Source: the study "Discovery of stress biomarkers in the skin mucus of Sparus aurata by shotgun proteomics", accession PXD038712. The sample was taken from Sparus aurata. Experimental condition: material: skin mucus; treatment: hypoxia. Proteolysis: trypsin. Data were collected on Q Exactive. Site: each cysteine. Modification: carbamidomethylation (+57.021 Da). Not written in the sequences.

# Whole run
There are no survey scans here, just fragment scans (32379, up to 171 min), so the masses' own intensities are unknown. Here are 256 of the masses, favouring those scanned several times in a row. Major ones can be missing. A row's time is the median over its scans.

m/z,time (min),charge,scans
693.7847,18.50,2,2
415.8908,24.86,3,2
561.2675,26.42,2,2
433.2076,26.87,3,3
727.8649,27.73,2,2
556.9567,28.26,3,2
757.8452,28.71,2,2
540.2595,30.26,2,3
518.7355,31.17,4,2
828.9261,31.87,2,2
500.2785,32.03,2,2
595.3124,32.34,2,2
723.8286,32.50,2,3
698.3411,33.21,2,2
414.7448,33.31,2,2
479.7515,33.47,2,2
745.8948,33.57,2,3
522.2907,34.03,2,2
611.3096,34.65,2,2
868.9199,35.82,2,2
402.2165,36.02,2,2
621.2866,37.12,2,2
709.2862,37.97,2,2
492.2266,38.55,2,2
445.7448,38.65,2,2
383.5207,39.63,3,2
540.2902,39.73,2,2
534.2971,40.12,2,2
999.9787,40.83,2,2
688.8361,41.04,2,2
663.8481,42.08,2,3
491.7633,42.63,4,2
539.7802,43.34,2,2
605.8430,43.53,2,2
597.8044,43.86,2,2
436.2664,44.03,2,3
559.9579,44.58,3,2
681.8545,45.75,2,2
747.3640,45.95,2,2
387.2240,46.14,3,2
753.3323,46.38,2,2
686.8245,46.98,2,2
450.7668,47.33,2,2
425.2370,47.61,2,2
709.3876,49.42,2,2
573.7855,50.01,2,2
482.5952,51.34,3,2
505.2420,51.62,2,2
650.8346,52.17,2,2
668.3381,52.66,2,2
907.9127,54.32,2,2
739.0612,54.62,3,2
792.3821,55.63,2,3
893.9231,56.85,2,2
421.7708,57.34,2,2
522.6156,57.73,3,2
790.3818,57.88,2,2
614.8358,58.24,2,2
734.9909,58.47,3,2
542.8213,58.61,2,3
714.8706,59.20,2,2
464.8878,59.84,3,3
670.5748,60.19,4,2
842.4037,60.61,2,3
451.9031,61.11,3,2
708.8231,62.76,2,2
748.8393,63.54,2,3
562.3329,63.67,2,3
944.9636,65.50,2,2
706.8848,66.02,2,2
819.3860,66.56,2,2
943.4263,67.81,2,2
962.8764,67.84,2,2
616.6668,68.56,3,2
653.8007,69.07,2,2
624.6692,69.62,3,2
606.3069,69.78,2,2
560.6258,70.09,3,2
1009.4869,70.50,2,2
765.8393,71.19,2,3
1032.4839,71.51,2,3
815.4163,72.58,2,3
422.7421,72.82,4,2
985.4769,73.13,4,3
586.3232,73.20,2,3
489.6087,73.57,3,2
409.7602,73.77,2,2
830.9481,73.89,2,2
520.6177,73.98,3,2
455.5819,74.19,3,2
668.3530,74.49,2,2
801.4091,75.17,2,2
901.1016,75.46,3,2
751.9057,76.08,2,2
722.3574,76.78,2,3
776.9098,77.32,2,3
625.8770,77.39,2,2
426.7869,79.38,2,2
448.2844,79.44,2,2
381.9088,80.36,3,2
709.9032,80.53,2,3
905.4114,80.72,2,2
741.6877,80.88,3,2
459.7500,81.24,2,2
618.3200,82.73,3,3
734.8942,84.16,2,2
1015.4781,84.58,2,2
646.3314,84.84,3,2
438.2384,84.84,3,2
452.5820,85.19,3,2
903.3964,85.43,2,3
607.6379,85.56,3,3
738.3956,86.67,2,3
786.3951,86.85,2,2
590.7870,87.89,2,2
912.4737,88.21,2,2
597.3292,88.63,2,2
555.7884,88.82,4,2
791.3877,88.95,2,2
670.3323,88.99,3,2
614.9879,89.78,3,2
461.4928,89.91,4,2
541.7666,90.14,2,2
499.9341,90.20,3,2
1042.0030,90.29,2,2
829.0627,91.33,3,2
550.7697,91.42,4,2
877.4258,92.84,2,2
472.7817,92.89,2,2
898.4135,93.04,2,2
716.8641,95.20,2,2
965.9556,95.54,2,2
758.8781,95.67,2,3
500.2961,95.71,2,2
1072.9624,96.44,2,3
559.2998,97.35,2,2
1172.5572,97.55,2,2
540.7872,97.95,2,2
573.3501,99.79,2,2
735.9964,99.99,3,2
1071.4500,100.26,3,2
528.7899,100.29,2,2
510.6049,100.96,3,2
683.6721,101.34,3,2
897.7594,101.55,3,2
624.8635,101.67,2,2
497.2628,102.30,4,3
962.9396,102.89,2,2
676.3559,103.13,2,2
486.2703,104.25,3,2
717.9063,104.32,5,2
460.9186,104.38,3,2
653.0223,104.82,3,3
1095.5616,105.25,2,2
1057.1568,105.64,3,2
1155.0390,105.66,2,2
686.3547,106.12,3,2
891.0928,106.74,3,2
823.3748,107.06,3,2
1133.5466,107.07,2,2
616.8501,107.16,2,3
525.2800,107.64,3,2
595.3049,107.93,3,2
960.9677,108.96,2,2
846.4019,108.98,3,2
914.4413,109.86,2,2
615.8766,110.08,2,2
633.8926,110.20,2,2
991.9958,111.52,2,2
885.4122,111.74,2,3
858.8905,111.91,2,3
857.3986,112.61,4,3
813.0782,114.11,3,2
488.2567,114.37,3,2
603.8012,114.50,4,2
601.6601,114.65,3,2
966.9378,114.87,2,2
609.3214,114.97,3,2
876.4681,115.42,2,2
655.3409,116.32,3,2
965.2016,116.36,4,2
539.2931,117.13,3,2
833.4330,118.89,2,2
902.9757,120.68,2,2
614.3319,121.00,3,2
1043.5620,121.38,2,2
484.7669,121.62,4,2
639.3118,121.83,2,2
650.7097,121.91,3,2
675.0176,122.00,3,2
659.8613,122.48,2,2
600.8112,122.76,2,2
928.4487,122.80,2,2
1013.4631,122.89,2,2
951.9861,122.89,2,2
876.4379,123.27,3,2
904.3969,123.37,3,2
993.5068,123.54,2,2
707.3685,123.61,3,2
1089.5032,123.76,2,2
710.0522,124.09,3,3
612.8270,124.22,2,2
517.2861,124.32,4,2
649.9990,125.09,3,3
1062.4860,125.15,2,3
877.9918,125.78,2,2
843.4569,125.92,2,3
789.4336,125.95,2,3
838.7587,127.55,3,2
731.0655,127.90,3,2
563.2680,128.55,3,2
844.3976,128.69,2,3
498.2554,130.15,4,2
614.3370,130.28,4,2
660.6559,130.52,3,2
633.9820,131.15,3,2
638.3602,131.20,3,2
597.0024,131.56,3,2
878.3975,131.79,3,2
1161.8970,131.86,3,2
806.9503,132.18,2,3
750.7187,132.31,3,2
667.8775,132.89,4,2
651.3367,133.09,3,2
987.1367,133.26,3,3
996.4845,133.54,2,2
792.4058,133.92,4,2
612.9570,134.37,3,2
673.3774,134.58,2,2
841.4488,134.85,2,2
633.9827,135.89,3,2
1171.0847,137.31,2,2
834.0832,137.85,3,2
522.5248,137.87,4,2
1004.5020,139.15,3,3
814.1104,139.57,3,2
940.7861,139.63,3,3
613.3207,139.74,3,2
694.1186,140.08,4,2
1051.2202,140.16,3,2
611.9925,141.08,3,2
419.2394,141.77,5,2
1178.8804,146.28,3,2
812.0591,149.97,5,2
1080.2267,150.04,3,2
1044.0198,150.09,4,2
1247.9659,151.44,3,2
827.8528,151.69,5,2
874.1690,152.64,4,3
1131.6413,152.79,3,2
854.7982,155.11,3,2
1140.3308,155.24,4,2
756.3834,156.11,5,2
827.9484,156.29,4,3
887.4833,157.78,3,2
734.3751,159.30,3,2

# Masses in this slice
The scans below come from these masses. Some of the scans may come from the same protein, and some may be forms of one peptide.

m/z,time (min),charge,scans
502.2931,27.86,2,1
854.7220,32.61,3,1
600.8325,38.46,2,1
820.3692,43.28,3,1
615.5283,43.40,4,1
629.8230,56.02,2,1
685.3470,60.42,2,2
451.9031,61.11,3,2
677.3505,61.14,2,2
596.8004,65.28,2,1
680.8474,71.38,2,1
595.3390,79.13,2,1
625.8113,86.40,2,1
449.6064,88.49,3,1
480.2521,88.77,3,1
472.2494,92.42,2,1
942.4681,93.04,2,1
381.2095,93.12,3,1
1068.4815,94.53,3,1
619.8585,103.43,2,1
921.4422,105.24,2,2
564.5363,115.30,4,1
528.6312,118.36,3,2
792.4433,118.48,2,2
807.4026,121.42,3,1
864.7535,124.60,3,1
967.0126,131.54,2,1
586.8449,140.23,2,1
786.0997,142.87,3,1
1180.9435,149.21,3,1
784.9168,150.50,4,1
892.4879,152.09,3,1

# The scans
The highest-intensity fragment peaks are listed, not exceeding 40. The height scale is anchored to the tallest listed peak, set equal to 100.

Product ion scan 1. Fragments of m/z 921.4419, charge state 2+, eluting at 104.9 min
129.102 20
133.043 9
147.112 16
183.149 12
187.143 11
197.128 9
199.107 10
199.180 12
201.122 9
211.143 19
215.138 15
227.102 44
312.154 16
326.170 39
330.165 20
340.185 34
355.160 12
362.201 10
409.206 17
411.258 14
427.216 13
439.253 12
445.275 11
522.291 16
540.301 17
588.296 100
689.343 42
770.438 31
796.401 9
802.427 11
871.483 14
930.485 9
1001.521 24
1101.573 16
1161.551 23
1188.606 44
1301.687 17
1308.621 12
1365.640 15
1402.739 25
Explained peaks:
* 129.10 = y1-H2O
* 133.04 = imm(C(cam))
* 147.11 = y1
* 187.14 = a2
* 197.13 = b2-H2O
* 199.11 = int(TP)
* 215.14 = b2
* 227.10 = int(PE)
* 312.15 = b3-H2O
* 330.17 = b3
* 355.16 = int(PEQ)
* 362.20 = y3
* 588.30 = y5
* 689.34 = y6
* 802.43 = y7
* 930.49 = y8
* 1001.52 = y9
* 1161.55 = y10
* 1308.62 = y11
* 1365.64 = y12
Candidate: LTDFGFCAQITPEQSK
Est. probability: 0.99

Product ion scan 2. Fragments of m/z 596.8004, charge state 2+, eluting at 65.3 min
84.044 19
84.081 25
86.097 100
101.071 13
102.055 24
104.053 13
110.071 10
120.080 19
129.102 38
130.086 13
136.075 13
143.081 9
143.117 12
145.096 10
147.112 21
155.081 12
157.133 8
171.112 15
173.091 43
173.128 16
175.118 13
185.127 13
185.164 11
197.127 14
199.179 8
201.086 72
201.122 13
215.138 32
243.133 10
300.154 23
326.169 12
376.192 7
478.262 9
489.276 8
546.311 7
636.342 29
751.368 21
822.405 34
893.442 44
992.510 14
Explained peaks:
* 84.04 = imm(E-H2O)
* 86.10 = imm(L/I)
* 102.06 = imm(E)
* 120.08 = imm(F)
* 143.08 = int(AA)
* 143.12 = int(VA-CO)
* 171.11 = int(VA)
* 173.09 = a2
* 175.12 = y1
* 201.09 = b2
* 300.15 = b3
* 376.19 = y3
* 489.28 = y4
* 636.34 = y5
* 751.37 = y6
* 822.41 = y7
* 893.44 = y8
* 992.51 = y9
Candidate: AEVAADFINSR
Est. probability: 0.99

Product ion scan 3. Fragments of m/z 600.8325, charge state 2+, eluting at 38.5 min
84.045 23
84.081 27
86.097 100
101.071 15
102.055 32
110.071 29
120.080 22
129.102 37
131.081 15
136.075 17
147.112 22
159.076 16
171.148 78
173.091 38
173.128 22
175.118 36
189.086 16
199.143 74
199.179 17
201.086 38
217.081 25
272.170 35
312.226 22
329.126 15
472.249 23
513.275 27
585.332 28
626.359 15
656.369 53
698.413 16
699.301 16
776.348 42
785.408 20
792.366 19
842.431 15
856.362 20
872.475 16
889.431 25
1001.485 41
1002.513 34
Explained peaks:
* 84.05 = imm(Q-NH3)
* 84.08 = imm(K-NH3)
* 86.10 = imm(L/I)
* 101.07 = imm(Q)
* 129.10 = y1-H2O
* 147.11 = y1
* 171.15 = a2
* 199.14 = b2
* 312.23 = b3
* 776.35 = y7
* 889.43 = y8
* 1002.51 = y9
Candidate: VVLLTNDQGNK
Est. probability: 0.90

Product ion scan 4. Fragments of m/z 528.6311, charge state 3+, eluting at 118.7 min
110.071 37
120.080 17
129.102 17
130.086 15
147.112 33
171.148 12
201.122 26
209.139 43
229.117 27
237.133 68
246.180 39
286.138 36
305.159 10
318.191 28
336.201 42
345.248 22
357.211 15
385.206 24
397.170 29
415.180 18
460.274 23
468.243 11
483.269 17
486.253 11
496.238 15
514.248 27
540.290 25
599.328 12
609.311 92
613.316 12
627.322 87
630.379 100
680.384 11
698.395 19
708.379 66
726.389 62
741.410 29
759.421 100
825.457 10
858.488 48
Explained peaks:
* 110.07 = imm(H)
* 120.08 = imm(F)
* 129.10 = y1-H2O
* 130.09 = y1-NH3
* 147.11 = y1
* 201.12 = int(VE-CO)
* 209.14 = a2
* 229.12 = int(VE)
* 237.13 = b2
* 246.18 = y2
* 286.14 = int(VEG)
* 305.16 = b6-H2O++
* 318.19 = b3-H2O
* 336.20 = b3
* 345.25 = y3
* 385.21 = int(VVEG)
* 415.18 = int(EGLD)
* 460.27 = y4
* 483.27 = b4
* 540.29 = b5
* 599.33 = a6
* 609.31 = b6-H2O
* 627.32 = b6
* 630.38 = y6
* 698.40 = a7
* 708.38 = b7-H2O
* 726.39 = b7
* 741.41 = y7-H2O
* 759.42 = y7
* 825.46 = b8
* 858.49 = y8
Candidate: HVVFGSVVEGLDVVK
Est. probability: 0.99

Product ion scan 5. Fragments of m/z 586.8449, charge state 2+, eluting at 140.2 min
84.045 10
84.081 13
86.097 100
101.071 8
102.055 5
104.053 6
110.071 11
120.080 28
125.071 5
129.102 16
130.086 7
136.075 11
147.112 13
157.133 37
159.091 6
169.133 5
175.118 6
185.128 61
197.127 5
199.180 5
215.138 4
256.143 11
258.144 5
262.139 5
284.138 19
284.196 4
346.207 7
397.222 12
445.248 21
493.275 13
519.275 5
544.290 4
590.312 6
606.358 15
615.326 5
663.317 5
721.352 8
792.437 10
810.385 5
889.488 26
Explained peaks:
* 84.05 = imm(Q-NH3)
* 84.08 = imm(K-NH3)
* 86.10 = imm(L/I)
* 101.07 = imm(Q)
* 120.08 = imm(F)
* 129.10 = y1-H2O
* 130.09 = y1-NH3
* 147.11 = y1
* 157.13 = a2
* 159.09 = imm(W)
* 169.13 = int(VP-CO)
* 185.13 = b2
* 197.13 = int(VP)
* 256.14 = int(PW-CO)
* 258.14 = y2-NH3
* 284.14 = int(PW)
* 284.20 = b3
* 346.21 = y3
* 397.22 = int(PWL)
* 445.25 = y7++
* 493.28 = y4
* 544.29 = int(PWLF)
* 606.36 = y5
* 615.33 = int(PWLFA)
* 792.44 = y6
* 889.49 = y7
Candidate: ALVPWLFAQK
Est. probability: 0.99

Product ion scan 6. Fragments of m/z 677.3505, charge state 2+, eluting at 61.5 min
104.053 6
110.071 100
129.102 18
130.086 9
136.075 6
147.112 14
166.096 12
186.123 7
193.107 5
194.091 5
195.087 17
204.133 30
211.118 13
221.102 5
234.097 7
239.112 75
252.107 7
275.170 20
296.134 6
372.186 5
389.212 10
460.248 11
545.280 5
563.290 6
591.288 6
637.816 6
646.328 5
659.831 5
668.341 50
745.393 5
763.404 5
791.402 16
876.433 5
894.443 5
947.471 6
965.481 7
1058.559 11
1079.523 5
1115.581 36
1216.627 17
Explained peaks:
* 104.05 = imm(M)
* 110.07 = imm(H)
* 129.10 = y1-H2O
* 130.09 = y1-NH3
* 147.11 = y1
* 186.12 = y2-H2O
* 204.13 = y2
* 211.12 = a2
* 221.10 = b2-H2O
* 239.11 = b2
* 275.17 = y3
* 296.13 = b3
* 372.19 = y4-NH3
* 389.21 = y4
* 460.25 = y5
* 545.28 = b6-H2O
* 563.29 = b6
* 591.29 = y6
* 668.34 = p-H2O++
* 745.39 = b8-H2O
* 763.40 = b8
* 791.40 = y8
* 876.43 = b9-H2O
* 894.44 = b9
* 947.47 = b10-H2O
* 965.48 = b10
* 1058.56 = y11
* 1079.52 = b11
* 1115.58 = y12
* 1216.63 = y13
Candidate: HTGPGILSMANAGK
Est. probability: 0.99

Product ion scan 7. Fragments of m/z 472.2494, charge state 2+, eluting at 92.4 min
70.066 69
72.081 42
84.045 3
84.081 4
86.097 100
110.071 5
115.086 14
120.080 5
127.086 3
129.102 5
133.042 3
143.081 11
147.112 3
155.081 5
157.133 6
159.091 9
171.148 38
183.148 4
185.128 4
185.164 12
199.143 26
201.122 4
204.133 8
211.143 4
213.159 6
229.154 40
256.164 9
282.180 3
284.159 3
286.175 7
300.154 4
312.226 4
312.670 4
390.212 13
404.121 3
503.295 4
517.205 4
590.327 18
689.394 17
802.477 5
Explained peaks:
* 70.07 = imm(P)
* 72.08 = imm(V)
* 86.10 = imm(L/I)
* 127.09 = int(GP-CO)
* 133.04 = imm(C(cam))
* 155.08 = int(GP)
* 157.13 = int(IA-CO)
* 171.15 = a2
* 185.13 = int(IA)
* 185.16 = int(VI-CO)
* 199.14 = b2
* 211.14 = y2-H2O
* 213.16 = int(VI)
* 229.15 = y2
* 286.18 = y3
* 300.15 = int(IAD)
* 312.23 = b3
* 404.12 = int(ADCG)
Candidate: VVIADCGPL
Est. probability: 0.99
Another precursor seems to contribute: AAIVSLWGK (2+), giving b2 143.08, y1 147.11, y2 204.13, b3 256.16, y3 390.21, y4 503.30, y5 590.33, y6 689.39, y7 802.48

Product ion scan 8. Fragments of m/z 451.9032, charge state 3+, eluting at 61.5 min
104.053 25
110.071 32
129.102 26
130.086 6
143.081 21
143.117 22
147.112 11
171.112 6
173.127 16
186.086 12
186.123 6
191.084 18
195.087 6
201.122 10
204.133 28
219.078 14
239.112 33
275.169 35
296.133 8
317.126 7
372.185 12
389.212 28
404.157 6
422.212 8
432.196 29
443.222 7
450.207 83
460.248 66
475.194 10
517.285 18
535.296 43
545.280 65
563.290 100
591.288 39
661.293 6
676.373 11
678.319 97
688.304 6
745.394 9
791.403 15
The same neutral mass as scan 6, at another charge and at about the same time. The peaks in common include scan 6's b6, y1, y2, y3, y4, y5, y6 and y8.
Explained peaks:
* 104.05 = imm(M)
* 110.07 = imm(H)
* 129.10 = y1-H2O
* 130.09 = y1-NH3
* 143.12 = int(GI-CO)
* 147.11 = y1
* 171.11 = int(GI)
* 173.13 = int(LS-CO)
* 186.09 = int(AN)
* 186.12 = y2-H2O
* 191.08 = int(SM-CO)
* 201.12 = int(LS)
* 204.13 = y2
* 219.08 = int(SM)
* 239.11 = b2
* 275.17 = y3
* 296.13 = b3
* 317.13 = int(MAN)
* 372.19 = y4-NH3
* 389.21 = y4
* 404.16 = int(SMAN)
* 422.21 = a5
* 432.20 = b5-H2O
* 443.22 = y5-NH3
* 450.21 = b5
* 460.25 = y5
* 535.30 = a6
* 545.28 = b6-H2O
* 563.29 = b6
* 591.29 = y6
* 661.29 = y7-NH3
* 676.37 = b7
* 678.32 = y7
* 745.39 = b8-H2O
* 791.40 = y8
Candidate: HTGPGILSMANAGK
Est. probability: 0.99

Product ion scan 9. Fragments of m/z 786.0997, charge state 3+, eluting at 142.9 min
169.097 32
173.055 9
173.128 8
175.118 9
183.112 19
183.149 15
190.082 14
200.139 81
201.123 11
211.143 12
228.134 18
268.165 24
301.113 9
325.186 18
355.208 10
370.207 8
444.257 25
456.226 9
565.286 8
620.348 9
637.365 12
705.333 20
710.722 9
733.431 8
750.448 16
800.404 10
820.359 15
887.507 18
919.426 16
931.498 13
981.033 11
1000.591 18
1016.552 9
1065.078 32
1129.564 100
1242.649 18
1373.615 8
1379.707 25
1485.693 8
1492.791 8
Explained peaks:
* 169.10 = int(PA)
* 175.12 = y1
* 183.15 = int(LP-CO)
* 200.14 = a2
* 211.14 = int(LP)
* 228.13 = b2
* 268.17 = int(PAV)
* 325.19 = b3
* 370.21 = int(LQQ)
* 565.29 = y9++
* 637.37 = int(PAVLQQ)
* 705.33 = y5
* 820.36 = y6
* 919.43 = y7
* 931.50 = y15++
* 981.03 = y16++
* 1016.55 = y17++
* 1065.08 = y18++
* 1129.56 = y9
* 1242.65 = y10
* 1379.71 = y11
* 1492.79 = y12
Candidate: NLPAVLQQIHLPIVDEQICR
Est. probability: 0.99

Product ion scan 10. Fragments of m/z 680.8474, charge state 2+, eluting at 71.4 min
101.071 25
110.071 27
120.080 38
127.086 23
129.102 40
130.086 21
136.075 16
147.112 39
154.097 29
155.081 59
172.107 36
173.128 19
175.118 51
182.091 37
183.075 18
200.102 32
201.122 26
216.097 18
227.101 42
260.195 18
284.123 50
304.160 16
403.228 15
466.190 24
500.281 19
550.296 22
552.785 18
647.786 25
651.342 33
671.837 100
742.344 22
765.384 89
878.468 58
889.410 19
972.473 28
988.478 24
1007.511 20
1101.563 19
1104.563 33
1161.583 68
Explained peaks:
* 101.07 = a1
* 120.08 = imm(F)
* 127.09 = int(GP-CO)
* 155.08 = int(GP)
* 172.11 = a2
* 175.12 = y1
* 182.09 = b2-H2O
* 183.08 = b2-NH3
* 200.10 = b2
* 216.10 = int(NT)
* 227.10 = int(PE)
* 284.12 = int(GPE)
* 304.16 = y2
* 403.23 = y3
* 466.19 = b5-NH3
* 550.30 = y4
* 552.79 = y9++
* 651.34 = y5
* 671.84 = p-H2O++
* 765.38 = y6
* 878.47 = y7
* 1007.51 = y8
* 1104.56 = y9
* 1161.58 = y10
Candidate: QAGPELNTFVER
Est. probability: 0.99

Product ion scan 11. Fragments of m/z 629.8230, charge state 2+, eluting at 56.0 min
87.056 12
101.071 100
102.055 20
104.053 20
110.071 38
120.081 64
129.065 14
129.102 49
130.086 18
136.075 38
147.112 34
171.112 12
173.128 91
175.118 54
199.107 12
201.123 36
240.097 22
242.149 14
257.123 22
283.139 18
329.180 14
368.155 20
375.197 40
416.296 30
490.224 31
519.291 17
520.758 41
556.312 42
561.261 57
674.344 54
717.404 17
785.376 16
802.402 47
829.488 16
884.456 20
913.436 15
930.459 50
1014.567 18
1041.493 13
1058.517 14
Explained peaks:
* 101.07 = imm(Q)
* 102.06 = imm(E)
* 173.13 = a2
* 175.12 = y1
* 201.12 = b2
* 242.15 = int(LQ)
* 257.12 = int(QQ)
* 329.18 = b3
* 375.20 = y3
* 490.22 = y4
* 520.76 = y9-H2O++
* 561.26 = y5
* 674.34 = y6
* 785.38 = y7-NH3
* 802.40 = y7
* 913.44 = y8-NH3
* 930.46 = y8
* 1041.49 = y9-NH3
* 1058.52 = y9
Candidate: SLQQQLADAER
Est. probability: 0.99

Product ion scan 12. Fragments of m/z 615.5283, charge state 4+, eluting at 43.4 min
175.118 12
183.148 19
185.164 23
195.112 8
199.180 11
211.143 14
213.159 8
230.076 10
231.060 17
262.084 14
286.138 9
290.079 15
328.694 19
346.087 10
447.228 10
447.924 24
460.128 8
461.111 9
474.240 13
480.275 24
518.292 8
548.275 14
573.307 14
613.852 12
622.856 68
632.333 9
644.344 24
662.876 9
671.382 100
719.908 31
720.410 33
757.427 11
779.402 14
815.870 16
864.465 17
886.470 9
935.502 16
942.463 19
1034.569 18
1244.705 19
Explained peaks:
* 183.15 = int(PI-CO)
* 185.16 = int(IV-CO)
* 195.11 = int(PP)
* 211.14 = int(PI)
* 213.16 = int(IV)
* 230.08 = b3
* 231.06 = int(DD)
* 346.09 = int(DDD)
* 447.92 = y12+++
* 460.13 = b5
* 461.11 = int(DDDD)
* 480.28 = y13+++
* 613.85 = y11-H2O++
* 622.86 = y11++
* 671.38 = y12++
* 719.91 = y13++
* 720.41 = y13++ M+1
* 864.47 = y7
* 935.50 = y8
* 1034.57 = y9
* 1244.71 = y11
Candidate: GGDDDDDDDTPPPIVAPRPEHTK
Est. probability: 0.90

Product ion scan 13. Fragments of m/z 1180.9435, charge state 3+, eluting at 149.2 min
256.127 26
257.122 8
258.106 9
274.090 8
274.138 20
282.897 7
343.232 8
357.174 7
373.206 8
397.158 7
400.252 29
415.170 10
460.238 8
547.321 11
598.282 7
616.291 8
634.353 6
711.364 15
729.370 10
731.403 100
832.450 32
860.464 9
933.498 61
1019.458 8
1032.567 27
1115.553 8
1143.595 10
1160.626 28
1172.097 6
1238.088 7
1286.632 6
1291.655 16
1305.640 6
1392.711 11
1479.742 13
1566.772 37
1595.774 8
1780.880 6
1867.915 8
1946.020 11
Explained peaks:
* 256.13 = b3-H2O
* 274.14 = b3
* 343.23 = y3
* 373.21 = b4
* 400.25 = y4
* 460.24 = b5
* 547.32 = y5
* 616.29 = b7-H2O
* 634.35 = y6
* 729.37 = b8-H2O
* 731.40 = y7
* 832.45 = y8
* 860.46 = b9
* 933.50 = y9
* 1032.57 = y10
* 1143.60 = y11-NH3
* 1160.63 = y11
* 1286.63 = b13-H2O
* 1291.66 = y12
* 1392.71 = y13
* 1479.74 = y14
* 1566.77 = y15
Candidate: SSVVSSSLLSDLEGLSLSNVSSTMQVTTPSFGPVK
Est. probability: 0.99

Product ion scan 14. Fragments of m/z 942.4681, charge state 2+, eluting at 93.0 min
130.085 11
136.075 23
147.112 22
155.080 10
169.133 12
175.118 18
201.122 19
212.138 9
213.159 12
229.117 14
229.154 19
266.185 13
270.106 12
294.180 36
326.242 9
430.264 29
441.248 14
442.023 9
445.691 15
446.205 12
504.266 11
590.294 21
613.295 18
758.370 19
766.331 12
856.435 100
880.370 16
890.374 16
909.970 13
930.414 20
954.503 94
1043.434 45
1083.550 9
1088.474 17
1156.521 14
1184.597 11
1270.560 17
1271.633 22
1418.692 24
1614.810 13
Explained peaks:
* 130.09 = y1-NH3
* 147.11 = y1
* 155.08 = int(PG)
* 229.15 = y2-NH3
* 270.11 = b3
* 294.18 = int(PPV)
* 430.26 = y4
* 441.25 = int(PPVF)
* 590.29 = y5
* 613.30 = b6
* 856.44 = y16++
* 930.41 = b9
* 954.50 = y9
* 1083.55 = y10
* 1184.60 = y11
* 1271.63 = y12
* 1418.69 = y13
* 1614.81 = y15
Candidate: GDPPVFSTEPGPICPSVK
Est. probability: 0.99

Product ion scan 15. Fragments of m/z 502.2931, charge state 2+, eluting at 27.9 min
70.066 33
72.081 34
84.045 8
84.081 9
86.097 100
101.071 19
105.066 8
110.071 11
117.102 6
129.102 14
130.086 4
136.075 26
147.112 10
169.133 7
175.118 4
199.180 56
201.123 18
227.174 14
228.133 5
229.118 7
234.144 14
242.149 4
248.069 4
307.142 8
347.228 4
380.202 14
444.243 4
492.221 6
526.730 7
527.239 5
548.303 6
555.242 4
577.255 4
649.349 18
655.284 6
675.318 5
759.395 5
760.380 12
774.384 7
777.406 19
Explained peaks:
* 84.05 = imm(Q-NH3)
* 84.08 = imm(K-NH3)
* 86.10 = imm(L/I)
* 101.07 = imm(Q)
* 129.10 = y1-H2O
* 130.09 = y1-NH3
* 147.11 = y1
* 199.18 = a2
* 201.12 = int(IS)
* 227.17 = b2
* 228.13 = int(NI)
* 234.14 = y2
* 242.15 = int(LQ)
* 347.23 = y3
* 380.20 = y7-H2O++
* 444.24 = y4-NH3
* 548.30 = y5
* 649.35 = y6
* 759.40 = y7-H2O
* 760.38 = y7-NH3
* 777.41 = y7
Candidate: LLQTSNISK
Est. probability: 0.99

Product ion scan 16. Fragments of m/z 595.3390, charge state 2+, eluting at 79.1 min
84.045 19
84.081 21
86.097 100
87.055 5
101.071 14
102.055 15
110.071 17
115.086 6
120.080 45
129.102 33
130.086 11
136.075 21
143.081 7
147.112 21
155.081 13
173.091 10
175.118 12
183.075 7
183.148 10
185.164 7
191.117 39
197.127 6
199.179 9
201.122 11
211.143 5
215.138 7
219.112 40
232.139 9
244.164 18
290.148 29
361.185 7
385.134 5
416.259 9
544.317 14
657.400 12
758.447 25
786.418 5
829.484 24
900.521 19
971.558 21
Explained peaks:
* 84.05 = imm(Q-NH3)
* 86.10 = imm(L/I)
* 101.07 = imm(Q)
* 115.09 = int(AA-CO)
* 120.08 = imm(F)
* 143.08 = int(AA)
* 155.08 = int(AT-H2O)
* 173.09 = int(AT)
* 175.12 = y1
* 191.12 = a2
* 197.13 = int(TI-H2O)
* 215.14 = int(TI)
* 219.11 = b2
* 232.14 = y2
* 290.15 = b3
* 361.19 = b4
* 416.26 = y4
* 544.32 = y5
* 657.40 = y6
* 758.45 = y7
* 829.48 = y8
* 900.52 = y9
* 971.56 = y10
Candidate: AFAAATIQAIGR
Est. probability: 0.99

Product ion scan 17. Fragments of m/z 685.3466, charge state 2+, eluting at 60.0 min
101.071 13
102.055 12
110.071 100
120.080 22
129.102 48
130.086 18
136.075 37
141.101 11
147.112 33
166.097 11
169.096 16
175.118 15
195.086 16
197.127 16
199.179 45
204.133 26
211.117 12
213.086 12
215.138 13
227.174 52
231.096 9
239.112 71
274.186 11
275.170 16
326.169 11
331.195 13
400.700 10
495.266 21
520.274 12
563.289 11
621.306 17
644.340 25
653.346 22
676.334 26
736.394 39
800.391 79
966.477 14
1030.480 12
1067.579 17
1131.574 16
Against scan 8, the neutral mass is about 15.99 Da heavier. The peaks in common include that scan's b2, b6, y1, y2 and y3.
Explained peaks:
* 110.07 = imm(H)
* 129.10 = y1-H2O
* 130.09 = y1-NH3
* 147.11 = y1
* 204.13 = y2
* 211.12 = a2
* 239.11 = b2
* 275.17 = y3
* 563.29 = b6
* 653.35 = p-CH4SO++
* 676.33 = p-H2O++
* 1067.58 = y12-CH4SO
* 1131.57 = y12
Candidate: HTGPGILSM[Oxidation]ANAGK
Est. probability: 0.90

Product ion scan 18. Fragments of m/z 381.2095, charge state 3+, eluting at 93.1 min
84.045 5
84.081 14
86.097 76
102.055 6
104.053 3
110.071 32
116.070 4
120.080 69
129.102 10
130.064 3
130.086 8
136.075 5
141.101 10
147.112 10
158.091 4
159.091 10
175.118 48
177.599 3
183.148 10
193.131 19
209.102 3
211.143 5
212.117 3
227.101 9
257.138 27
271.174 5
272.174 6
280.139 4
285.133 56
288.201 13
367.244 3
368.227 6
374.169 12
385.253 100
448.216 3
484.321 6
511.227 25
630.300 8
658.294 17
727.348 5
Explained peaks:
* 84.05 = imm(E-H2O)
* 86.10 = imm(L/I)
* 102.06 = imm(E)
* 110.07 = imm(H)
* 120.08 = imm(F)
* 158.09 = y1-NH3
* 175.12 = y1
* 183.15 = int(PL-CO)
* 193.13 = y3++
* 211.14 = int(PL)
* 227.10 = int(PE)
* 257.14 = a2
* 271.17 = y2-NH3
* 285.13 = b2
* 288.20 = y2
* 367.24 = y3-H2O
* 368.23 = y3-NH3
* 374.17 = int(FPE)
* 385.25 = y3
* 484.32 = y4
* 511.23 = b4
* 630.30 = a5
* 658.29 = b5
Candidate: HFPEFVPLR
Est. probability: 0.99

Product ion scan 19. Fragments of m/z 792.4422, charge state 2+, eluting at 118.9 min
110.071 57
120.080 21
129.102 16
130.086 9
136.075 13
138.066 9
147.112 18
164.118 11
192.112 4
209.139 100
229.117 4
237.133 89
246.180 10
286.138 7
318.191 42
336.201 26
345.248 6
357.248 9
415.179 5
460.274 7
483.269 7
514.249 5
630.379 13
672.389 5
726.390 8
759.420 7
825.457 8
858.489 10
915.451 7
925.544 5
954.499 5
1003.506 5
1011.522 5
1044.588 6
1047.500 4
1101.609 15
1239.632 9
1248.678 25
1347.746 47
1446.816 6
Same neutral mass as scan 4, at another charge and at about the same time. The peaks in common include scan 4's b8, y1, y2, y3, y4, y6, y7 and y8.
Explained peaks:
* 110.07 = imm(H)
* 120.08 = imm(F)
* 129.10 = y1-H2O
* 130.09 = y1-NH3
* 147.11 = y1
* 209.14 = a2
* 229.12 = int(VE)
* 237.13 = b2
* 246.18 = y2
* 286.14 = int(VEG)
* 318.19 = b3-H2O
* 336.20 = b3
* 345.25 = y3
* 415.18 = int(EGLD)
* 460.27 = y4
* 483.27 = b4
* 630.38 = y6
* 726.39 = b7
* 759.42 = y7
* 825.46 = b8
* 858.49 = y8
* 954.50 = b9
* 1011.52 = b10
* 1044.59 = y10
* 1101.61 = y11
* 1239.63 = b12
* 1248.68 = y12
* 1347.75 = y13
* 1446.82 = y14
Candidate: HVVFGSVVEGLDVVK
Est. probability: 0.99

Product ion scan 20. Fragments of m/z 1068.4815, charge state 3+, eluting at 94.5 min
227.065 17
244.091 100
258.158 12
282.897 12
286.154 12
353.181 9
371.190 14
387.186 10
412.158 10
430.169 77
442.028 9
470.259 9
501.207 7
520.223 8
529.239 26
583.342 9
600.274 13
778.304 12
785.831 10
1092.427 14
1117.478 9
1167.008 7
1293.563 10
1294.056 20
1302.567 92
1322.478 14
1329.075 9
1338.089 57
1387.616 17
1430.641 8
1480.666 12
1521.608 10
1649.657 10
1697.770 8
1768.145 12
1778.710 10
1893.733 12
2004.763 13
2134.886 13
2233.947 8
Explained peaks:
* 227.07 = b2-NH3
* 244.09 = b2
* 258.16 = int(WV-CO)
* 286.15 = int(WV)
* 371.19 = int(PSSV)
* 387.19 = y3-H2O
* 412.16 = b3-H2O
* 430.17 = b3
* 470.26 = int(PSSVV)
* 520.22 = y4
* 529.24 = b4
* 583.34 = int(PSSVVL)
* 600.27 = b5
* 778.30 = y6
* 1092.43 = y9
* 1117.48 = y20++
* 1167.01 = y21++
* 1293.56 = y24-H2O++
* 1294.06 = y24-NH3++
* 1302.57 = y24++
* 1322.48 = y11
* 1329.08 = y25-H2O++
* 1338.09 = y25++
* 1387.62 = y26++
* 1480.67 = y27++
* 1521.61 = y13
* 1649.66 = y15
* 1778.71 = y16
* 1893.73 = y17
* 2004.76 = y18-NH3
* 2134.89 = y19
* 2233.95 = y20
Candidate: DQWVAPSSVVLQDEGAAKDDNAEEEDEEK
Est. probability: 0.90

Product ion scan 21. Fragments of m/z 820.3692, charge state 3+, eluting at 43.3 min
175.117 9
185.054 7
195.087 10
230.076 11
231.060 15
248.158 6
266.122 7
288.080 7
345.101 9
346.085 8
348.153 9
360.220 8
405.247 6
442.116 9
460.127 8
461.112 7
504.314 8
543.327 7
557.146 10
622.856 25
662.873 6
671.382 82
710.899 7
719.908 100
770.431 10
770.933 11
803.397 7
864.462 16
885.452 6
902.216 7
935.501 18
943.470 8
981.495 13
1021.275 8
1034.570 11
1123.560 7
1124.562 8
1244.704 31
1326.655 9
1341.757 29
Same neutral mass as scan 12, in a different charge state and at about the same time. Recurring here: scan 12's b5, y7, y8, y9, y11, y11++, y12++ and y13++.
Explained peaks:
* 230.08 = b3
* 231.06 = int(DD)
* 248.16 = y2
* 288.08 = int(GDD)
* 345.10 = b4
* 346.09 = int(DDD)
* 405.25 = int(PPPI)
* 442.12 = b5-H2O
* 460.13 = b5
* 461.11 = int(DDDD)
* 504.31 = int(PPPIV)
* 557.15 = b6-H2O
* 622.86 = y11++
* 662.87 = y12-NH3++
* 671.38 = y12++
* 710.90 = y13-H2O++
* 719.91 = y13++
* 770.43 = y14++
* 770.93 = y14++ M+1
* 864.46 = y7
* 885.45 = y16++
* 902.22 = b9-H2O
* 935.50 = y8
* 1021.28 = b10
* 1034.57 = y9
* 1244.70 = y11
* 1341.76 = y12
Candidate: GGDDDDDDDTPPPIVAPRPEHTK
Est. probability: 0.99

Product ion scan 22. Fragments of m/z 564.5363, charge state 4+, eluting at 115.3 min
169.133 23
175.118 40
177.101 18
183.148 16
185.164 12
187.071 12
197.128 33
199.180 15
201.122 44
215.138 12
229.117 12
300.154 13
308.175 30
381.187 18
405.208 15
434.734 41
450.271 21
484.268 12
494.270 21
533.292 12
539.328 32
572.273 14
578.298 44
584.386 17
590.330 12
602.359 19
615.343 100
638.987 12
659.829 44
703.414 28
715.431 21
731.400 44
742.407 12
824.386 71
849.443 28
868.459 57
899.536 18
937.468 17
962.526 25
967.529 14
Explained peaks:
* 175.12 = y1
* 197.13 = int(IT-H2O)
* 201.12 = int(SL)
* 215.14 = int(IT)
* 229.12 = int(DI)
* 381.19 = b4
* 434.73 = y7++
* 484.27 = y8++
* 494.27 = b5
* 578.30 = y10++
* 602.36 = y5
* 659.83 = y11++
* 731.40 = y6
* 824.39 = b9
* 868.46 = y7
* 937.47 = b10
* 967.53 = y8
Candidate: VGSHITGGDIYGMVHENSLIR
Est. probability: 0.99
Another precursor seems to contribute: TEPHTGLLLLPITER (3+), giving y3 405.21, y5 615.34, b8 849.44, b9 962.53

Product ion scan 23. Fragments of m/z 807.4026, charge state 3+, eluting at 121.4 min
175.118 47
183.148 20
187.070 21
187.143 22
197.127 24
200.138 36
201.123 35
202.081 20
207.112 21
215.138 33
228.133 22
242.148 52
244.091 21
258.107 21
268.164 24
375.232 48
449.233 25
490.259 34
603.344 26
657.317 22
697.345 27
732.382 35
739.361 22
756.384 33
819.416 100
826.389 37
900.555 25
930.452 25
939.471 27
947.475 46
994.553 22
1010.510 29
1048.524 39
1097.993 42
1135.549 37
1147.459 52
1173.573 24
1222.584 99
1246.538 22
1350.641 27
Explained peaks:
* 175.12 = y1
* 187.14 = int(TL-CO)
* 197.13 = int(TL-H2O)
* 200.14 = int(NI-CO)
* 201.12 = int(SL)
* 202.08 = int(SN)
* 215.14 = int(TL)
* 228.13 = int(NI)
* 242.15 = int(LQ)
* 244.09 = int(EN)
* 258.11 = int(QE)
* 268.16 = b3-H2O
* 375.23 = y3
* 490.26 = y4
* 603.34 = y5
* 657.32 = b6
* 732.38 = y6
* 739.36 = b7-NH3
* 756.38 = b7
* 819.42 = y7
* 826.39 = b8-NH3
* 930.45 = y8-NH3
* 947.48 = y8
* 1048.52 = y9
* 1135.55 = y10
* 1222.58 = y11
* 1350.64 = y12
Candidate: ATLQENVSNIQSSTQSEIDSLR
Est. probability: 0.99

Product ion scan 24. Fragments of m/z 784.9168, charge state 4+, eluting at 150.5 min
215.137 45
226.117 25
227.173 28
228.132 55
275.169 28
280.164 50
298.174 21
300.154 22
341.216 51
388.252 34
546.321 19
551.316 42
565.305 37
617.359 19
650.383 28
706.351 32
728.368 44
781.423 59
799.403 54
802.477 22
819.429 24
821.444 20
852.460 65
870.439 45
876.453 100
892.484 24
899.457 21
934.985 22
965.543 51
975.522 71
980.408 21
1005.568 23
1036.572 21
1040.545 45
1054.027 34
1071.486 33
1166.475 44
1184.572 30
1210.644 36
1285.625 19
Explained peaks: -
Candidate: not identified

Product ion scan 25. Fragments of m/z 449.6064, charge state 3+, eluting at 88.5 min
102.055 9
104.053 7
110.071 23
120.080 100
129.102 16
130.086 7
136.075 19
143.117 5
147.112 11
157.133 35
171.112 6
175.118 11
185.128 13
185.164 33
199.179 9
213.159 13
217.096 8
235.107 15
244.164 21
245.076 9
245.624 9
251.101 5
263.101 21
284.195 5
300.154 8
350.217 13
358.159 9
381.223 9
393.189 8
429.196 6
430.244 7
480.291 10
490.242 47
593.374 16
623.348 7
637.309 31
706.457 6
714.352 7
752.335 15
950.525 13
Explained peaks:
* 102.06 = imm(E)
* 110.07 = imm(H)
* 129.10 = y1-H2O
* 130.09 = y1-NH3
* 147.11 = y1
* 185.16 = a2
* 213.16 = b2
* 244.16 = y2
* 284.20 = b3
* 300.15 = int(AID)
* 350.22 = int(IVH)
* 358.16 = int(IDE)
* 381.22 = y3
* 429.20 = int(AIDE)
* 480.29 = y4
* 593.37 = y5
* 706.46 = y6
* 950.53 = y8
Candidate: IVAIDEIIVHPK
Est. probability: 0.99
Another precursor seems to contribute: FDFPSMR (2+), giving y1 175.12, b2 263.10, y3 393.19, y4 490.24, y5 637.31, y6 752.34

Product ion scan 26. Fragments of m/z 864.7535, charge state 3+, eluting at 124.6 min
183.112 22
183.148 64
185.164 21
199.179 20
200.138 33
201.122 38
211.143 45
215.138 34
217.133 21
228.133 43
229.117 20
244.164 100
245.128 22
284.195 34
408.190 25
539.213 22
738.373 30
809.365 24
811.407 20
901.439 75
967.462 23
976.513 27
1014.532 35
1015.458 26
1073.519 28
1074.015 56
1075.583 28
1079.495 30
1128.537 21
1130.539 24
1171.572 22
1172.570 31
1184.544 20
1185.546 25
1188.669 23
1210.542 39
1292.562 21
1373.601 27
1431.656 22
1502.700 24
Explained peaks: -
Candidate: not identified

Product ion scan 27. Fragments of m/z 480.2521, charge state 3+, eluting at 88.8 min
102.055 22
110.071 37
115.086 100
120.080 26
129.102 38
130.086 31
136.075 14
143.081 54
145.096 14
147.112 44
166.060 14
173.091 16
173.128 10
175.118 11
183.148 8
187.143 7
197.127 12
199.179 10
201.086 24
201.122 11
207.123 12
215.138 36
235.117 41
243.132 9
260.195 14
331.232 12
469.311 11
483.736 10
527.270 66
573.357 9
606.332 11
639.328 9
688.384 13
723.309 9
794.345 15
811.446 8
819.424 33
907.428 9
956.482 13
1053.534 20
Explained peaks: -
Candidate: no peptide assigned

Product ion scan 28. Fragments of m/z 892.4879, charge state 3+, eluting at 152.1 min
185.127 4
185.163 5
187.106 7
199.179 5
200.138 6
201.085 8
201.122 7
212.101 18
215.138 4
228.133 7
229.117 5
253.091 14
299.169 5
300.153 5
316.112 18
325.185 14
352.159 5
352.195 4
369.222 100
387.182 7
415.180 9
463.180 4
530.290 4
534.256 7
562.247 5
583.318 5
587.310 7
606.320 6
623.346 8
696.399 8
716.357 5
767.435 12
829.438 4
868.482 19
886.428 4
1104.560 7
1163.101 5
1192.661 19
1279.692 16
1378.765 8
Explained peaks:
* 185.13 = int(AL)
* 187.11 = int(VS)
* 200.14 = int(NI-CO)
* 201.09 = b2
* 212.10 = int(PN)
* 215.14 = int(IT)
* 228.13 = int(NI)
* 299.17 = int(LNA)
* 316.11 = b3
* 325.19 = int(PNI)
* 352.20 = y3-NH3
* 369.22 = y3
* 387.18 = a4
* 415.18 = b4
* 534.26 = a5
* 562.25 = b5
* 583.32 = y5
* 623.35 = int(PNILNA)
* 696.40 = y6
* 767.44 = y7
* 868.48 = y8
* 886.43 = b8
* 1192.66 = y11
* 1279.69 = y12
* 1378.77 = y13
Candidate: AEDVFPNILNALVSPNITAIVDPPR
Est. probability: 0.99

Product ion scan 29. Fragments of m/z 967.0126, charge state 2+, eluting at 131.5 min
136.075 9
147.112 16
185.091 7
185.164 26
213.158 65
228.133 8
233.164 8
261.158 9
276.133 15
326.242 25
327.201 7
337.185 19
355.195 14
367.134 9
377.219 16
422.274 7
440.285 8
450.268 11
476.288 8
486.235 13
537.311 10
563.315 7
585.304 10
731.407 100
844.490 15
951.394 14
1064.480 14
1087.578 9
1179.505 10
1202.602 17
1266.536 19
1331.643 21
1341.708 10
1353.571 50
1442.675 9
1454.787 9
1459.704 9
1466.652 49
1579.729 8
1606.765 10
Explained peaks: -
Candidate: no confident match

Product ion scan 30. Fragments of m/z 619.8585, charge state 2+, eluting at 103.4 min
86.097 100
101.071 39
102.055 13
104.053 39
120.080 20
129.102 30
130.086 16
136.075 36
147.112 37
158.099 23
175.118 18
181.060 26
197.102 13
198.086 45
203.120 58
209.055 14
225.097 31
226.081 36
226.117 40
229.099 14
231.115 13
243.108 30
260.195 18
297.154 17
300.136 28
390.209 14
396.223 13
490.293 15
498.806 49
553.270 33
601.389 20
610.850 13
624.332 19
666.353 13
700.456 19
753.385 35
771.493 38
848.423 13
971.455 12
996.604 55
Explained peaks:
* 86.10 = imm(L/I)
* 101.07 = a1
* 129.10 = y1-H2O
* 130.09 = y1-NH3
* 147.11 = y1
* 225.10 = b2-H2O
* 226.08 = b2-NH3
* 226.12 = int(PQ)
* 243.11 = b2
* 260.20 = y2
* 297.15 = int(PQA)
* 396.22 = int(PQAV)
* 490.29 = y9-NH3++
* 498.81 = y9++
* 601.39 = y5
* 610.85 = p-H2O++
* 624.33 = int(PQAVLD)
* 700.46 = y6
* 771.49 = y7
* 848.42 = b8-H2O
* 996.60 = y9
Candidate: QNPQAVLDILK
Est. probability: 0.99
Another precursor seems to contribute: MVPMAVQQSMSIYSQR (3+), giving y1 175.12, b2 231.12, y3 390.21, y4 553.27, y5 666.35, y6 753.39, y8 971.46

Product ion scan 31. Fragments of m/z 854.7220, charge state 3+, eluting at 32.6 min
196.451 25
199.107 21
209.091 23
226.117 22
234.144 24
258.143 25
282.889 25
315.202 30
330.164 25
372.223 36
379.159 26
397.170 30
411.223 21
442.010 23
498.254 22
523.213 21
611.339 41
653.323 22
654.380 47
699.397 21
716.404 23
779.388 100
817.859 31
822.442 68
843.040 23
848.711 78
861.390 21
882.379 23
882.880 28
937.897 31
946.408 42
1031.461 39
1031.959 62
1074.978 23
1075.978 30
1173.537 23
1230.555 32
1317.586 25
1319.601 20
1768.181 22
Explained peaks:
* 209.09 = b2-NH3
* 226.12 = b2
* 258.14 = y2-H2O
* 330.16 = y3-NH3
* 397.17 = b4-NH3
* 653.32 = b7-H2O
* 817.86 = y14++
* 848.71 = p-H2O+++
* 861.39 = y7
* 882.38 = y15++
* 882.88 = y15++ M+1
* 937.90 = y16-NH3++
* 946.41 = y16++
* 1031.46 = y18++
* 1031.96 = y18++ M+1
* 1074.98 = y19++
* 1173.54 = y10-NH3
* 1319.60 = y11
Candidate: QPSTSGLQEGEEESNKEEQQAEK
Est. probability: 0.90

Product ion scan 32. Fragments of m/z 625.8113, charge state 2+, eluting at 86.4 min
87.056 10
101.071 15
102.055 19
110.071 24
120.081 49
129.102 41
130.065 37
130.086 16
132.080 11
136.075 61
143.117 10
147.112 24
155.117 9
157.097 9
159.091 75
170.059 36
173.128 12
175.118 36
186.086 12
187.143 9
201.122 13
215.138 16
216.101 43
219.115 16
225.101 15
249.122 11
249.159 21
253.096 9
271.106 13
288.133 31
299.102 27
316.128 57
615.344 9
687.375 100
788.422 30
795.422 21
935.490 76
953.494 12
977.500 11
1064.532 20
Explained peaks:
* 101.07 = imm(Q)
* 102.06 = imm(E)
* 120.08 = imm(F)
* 159.09 = imm(W)
* 173.13 = int(SL-CO)
* 175.12 = y1
* 201.12 = int(SL)
* 249.12 = int(FT)
* 288.13 = a2
* 316.13 = b2
* 687.38 = y6
* 788.42 = y7
* 935.49 = y8
* 1064.53 = y9
Candidate: WEFTPSQSLR
Est. probability: 0.99

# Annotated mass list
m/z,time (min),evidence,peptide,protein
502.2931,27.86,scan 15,LLQTSNISK,PAK2
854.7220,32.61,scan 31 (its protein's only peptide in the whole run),QPSTSGLQEGEEESNKEEQQAEK,daxx (rests on one peptide)
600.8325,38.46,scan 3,VVLLTNDQGNK,DIS3
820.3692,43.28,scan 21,GGDDDDDDDTPPPIVAPRPEHTK,PAK2
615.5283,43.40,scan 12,GGDDDDDDDTPPPIVAPRPEHTK,PAK2
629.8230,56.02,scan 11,SLQQQLADAER,UACA
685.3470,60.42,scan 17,HTGPGILSM[Oxidation]ANAGK,Peptidyl-prolyl cis-trans isomerase (A0A671YP63)
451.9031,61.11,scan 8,HTGPGILSMANAGK,Peptidyl-prolyl cis-trans isomerase (A0A671YP63)
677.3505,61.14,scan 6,HTGPGILSMANAGK,Peptidyl-prolyl cis-trans isomerase (A0A671YP63)
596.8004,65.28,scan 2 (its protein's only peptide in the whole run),AEVAADFINSR,UBA3 (rests on one peptide)
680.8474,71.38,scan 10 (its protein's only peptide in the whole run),QAGPELNTFVER,fundc1 (rests on one peptide)
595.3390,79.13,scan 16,AFAAATIQAIGR,AP3B1
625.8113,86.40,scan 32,WEFTPSQSLR,ATP6V1A
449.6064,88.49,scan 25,IVAIDEIIVHPK,Prothrombin (A0A671UFW5)
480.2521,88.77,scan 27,unassigned,-
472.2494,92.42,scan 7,VVIADCGPL,Peptidyl-prolyl cis-trans isomerase (A0A671YP63)
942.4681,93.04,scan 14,GDPPVFSTEPGPICPSVK,NACHT domain-containing protein (A0A671Y4N1)
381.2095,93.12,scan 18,HFPEFVPLR,ATP6V1A
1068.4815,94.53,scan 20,DQWVAPSSVVLQDEGAAKDDNAEEEDEEK,DIS3
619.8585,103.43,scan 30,QNPQAVLDILK,PAK2
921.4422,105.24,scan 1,LTDFGFCAQITPEQSK,PAK2
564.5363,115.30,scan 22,VGSHITGGDIYGMVHENSLIR,a variant or close relative of ATP6V1A
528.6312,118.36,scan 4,HVVFGSVVEGLDVVK,Peptidyl-prolyl cis-trans isomerase (A0A671YP63)
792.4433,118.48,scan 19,HVVFGSVVEGLDVVK,Peptidyl-prolyl cis-trans isomerase (A0A671YP63)
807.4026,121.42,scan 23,ATLQENVSNIQSSTQSEIDSLR,UACA
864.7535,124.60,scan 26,unassigned,-
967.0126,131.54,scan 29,unassigned,-
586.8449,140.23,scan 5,ALVPWLFAQK,TRMT2A
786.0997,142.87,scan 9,NLPAVLQQIHLPIVDEQICR,Prothrombin (A0A671UFW5)
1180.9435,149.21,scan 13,SSVVSSSLLSDLEGLSLSNVSSTMQVTTPSFGPVK,AP3B1
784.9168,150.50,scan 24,unassigned,-
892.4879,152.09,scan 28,AEDVFPNILNALVSPNITAIVDPPR,TRMT2A

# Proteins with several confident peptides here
- Scans 1, 12, 15, 21 and 30: 4 peptides of non-specific serine/threonine protein kinase (PAK2, A0A671VCP9). These scans cover residues 122-130, 135-145, 176-198 and 388-403 of its 528 residues.
- Scans 3 and 20: 2 peptides of Exosome complex exonuclease RRP44 (DIS3, A0A671TU16). These scans cover residues 189-199 and 318-346 of its 966 residues.
- Scans 4, 6, 7, 8, 17 and 19: 3 peptides of Peptidyl-prolyl cis-trans isomerase (LOC115592637, A0A671YP63). These scans cover residues 32-45, 66-80 and 96-104 of its 104 residues.
- Scans 5 and 28: 2 peptides of tRNA (uracil(54)-C(5))-methyltransferase (TRMT2A, A0A671YJT8). These scans cover residues 202-211 and 502-526 of its 619 residues.
- Scans 9 and 25: 2 peptides of Prothrombin (f2, A0A671UFW5). These scans cover residues 448-459 and 524-543 of its 633 residues.
- Scans 11 and 23: 2 peptides of Uveal autoantigen with coiled-coil domains and ankyrin repeats (UACA, A0A671TN14). These scans cover residues 786-807 and 1358-1368 of its 1409 residues.
- Scans 13 and 16: 2 peptides of AP-3 complex subunit beta (AP3B1, A0A671V2W2). These scans cover residues 431-442 and 856-890 of its 1114 residues.
- Scans 18, 22 and 32: 3 peptides of H(+)-transporting two-sector ATPase (ATP6V1A, A0A671TRX5) or of its close relatives.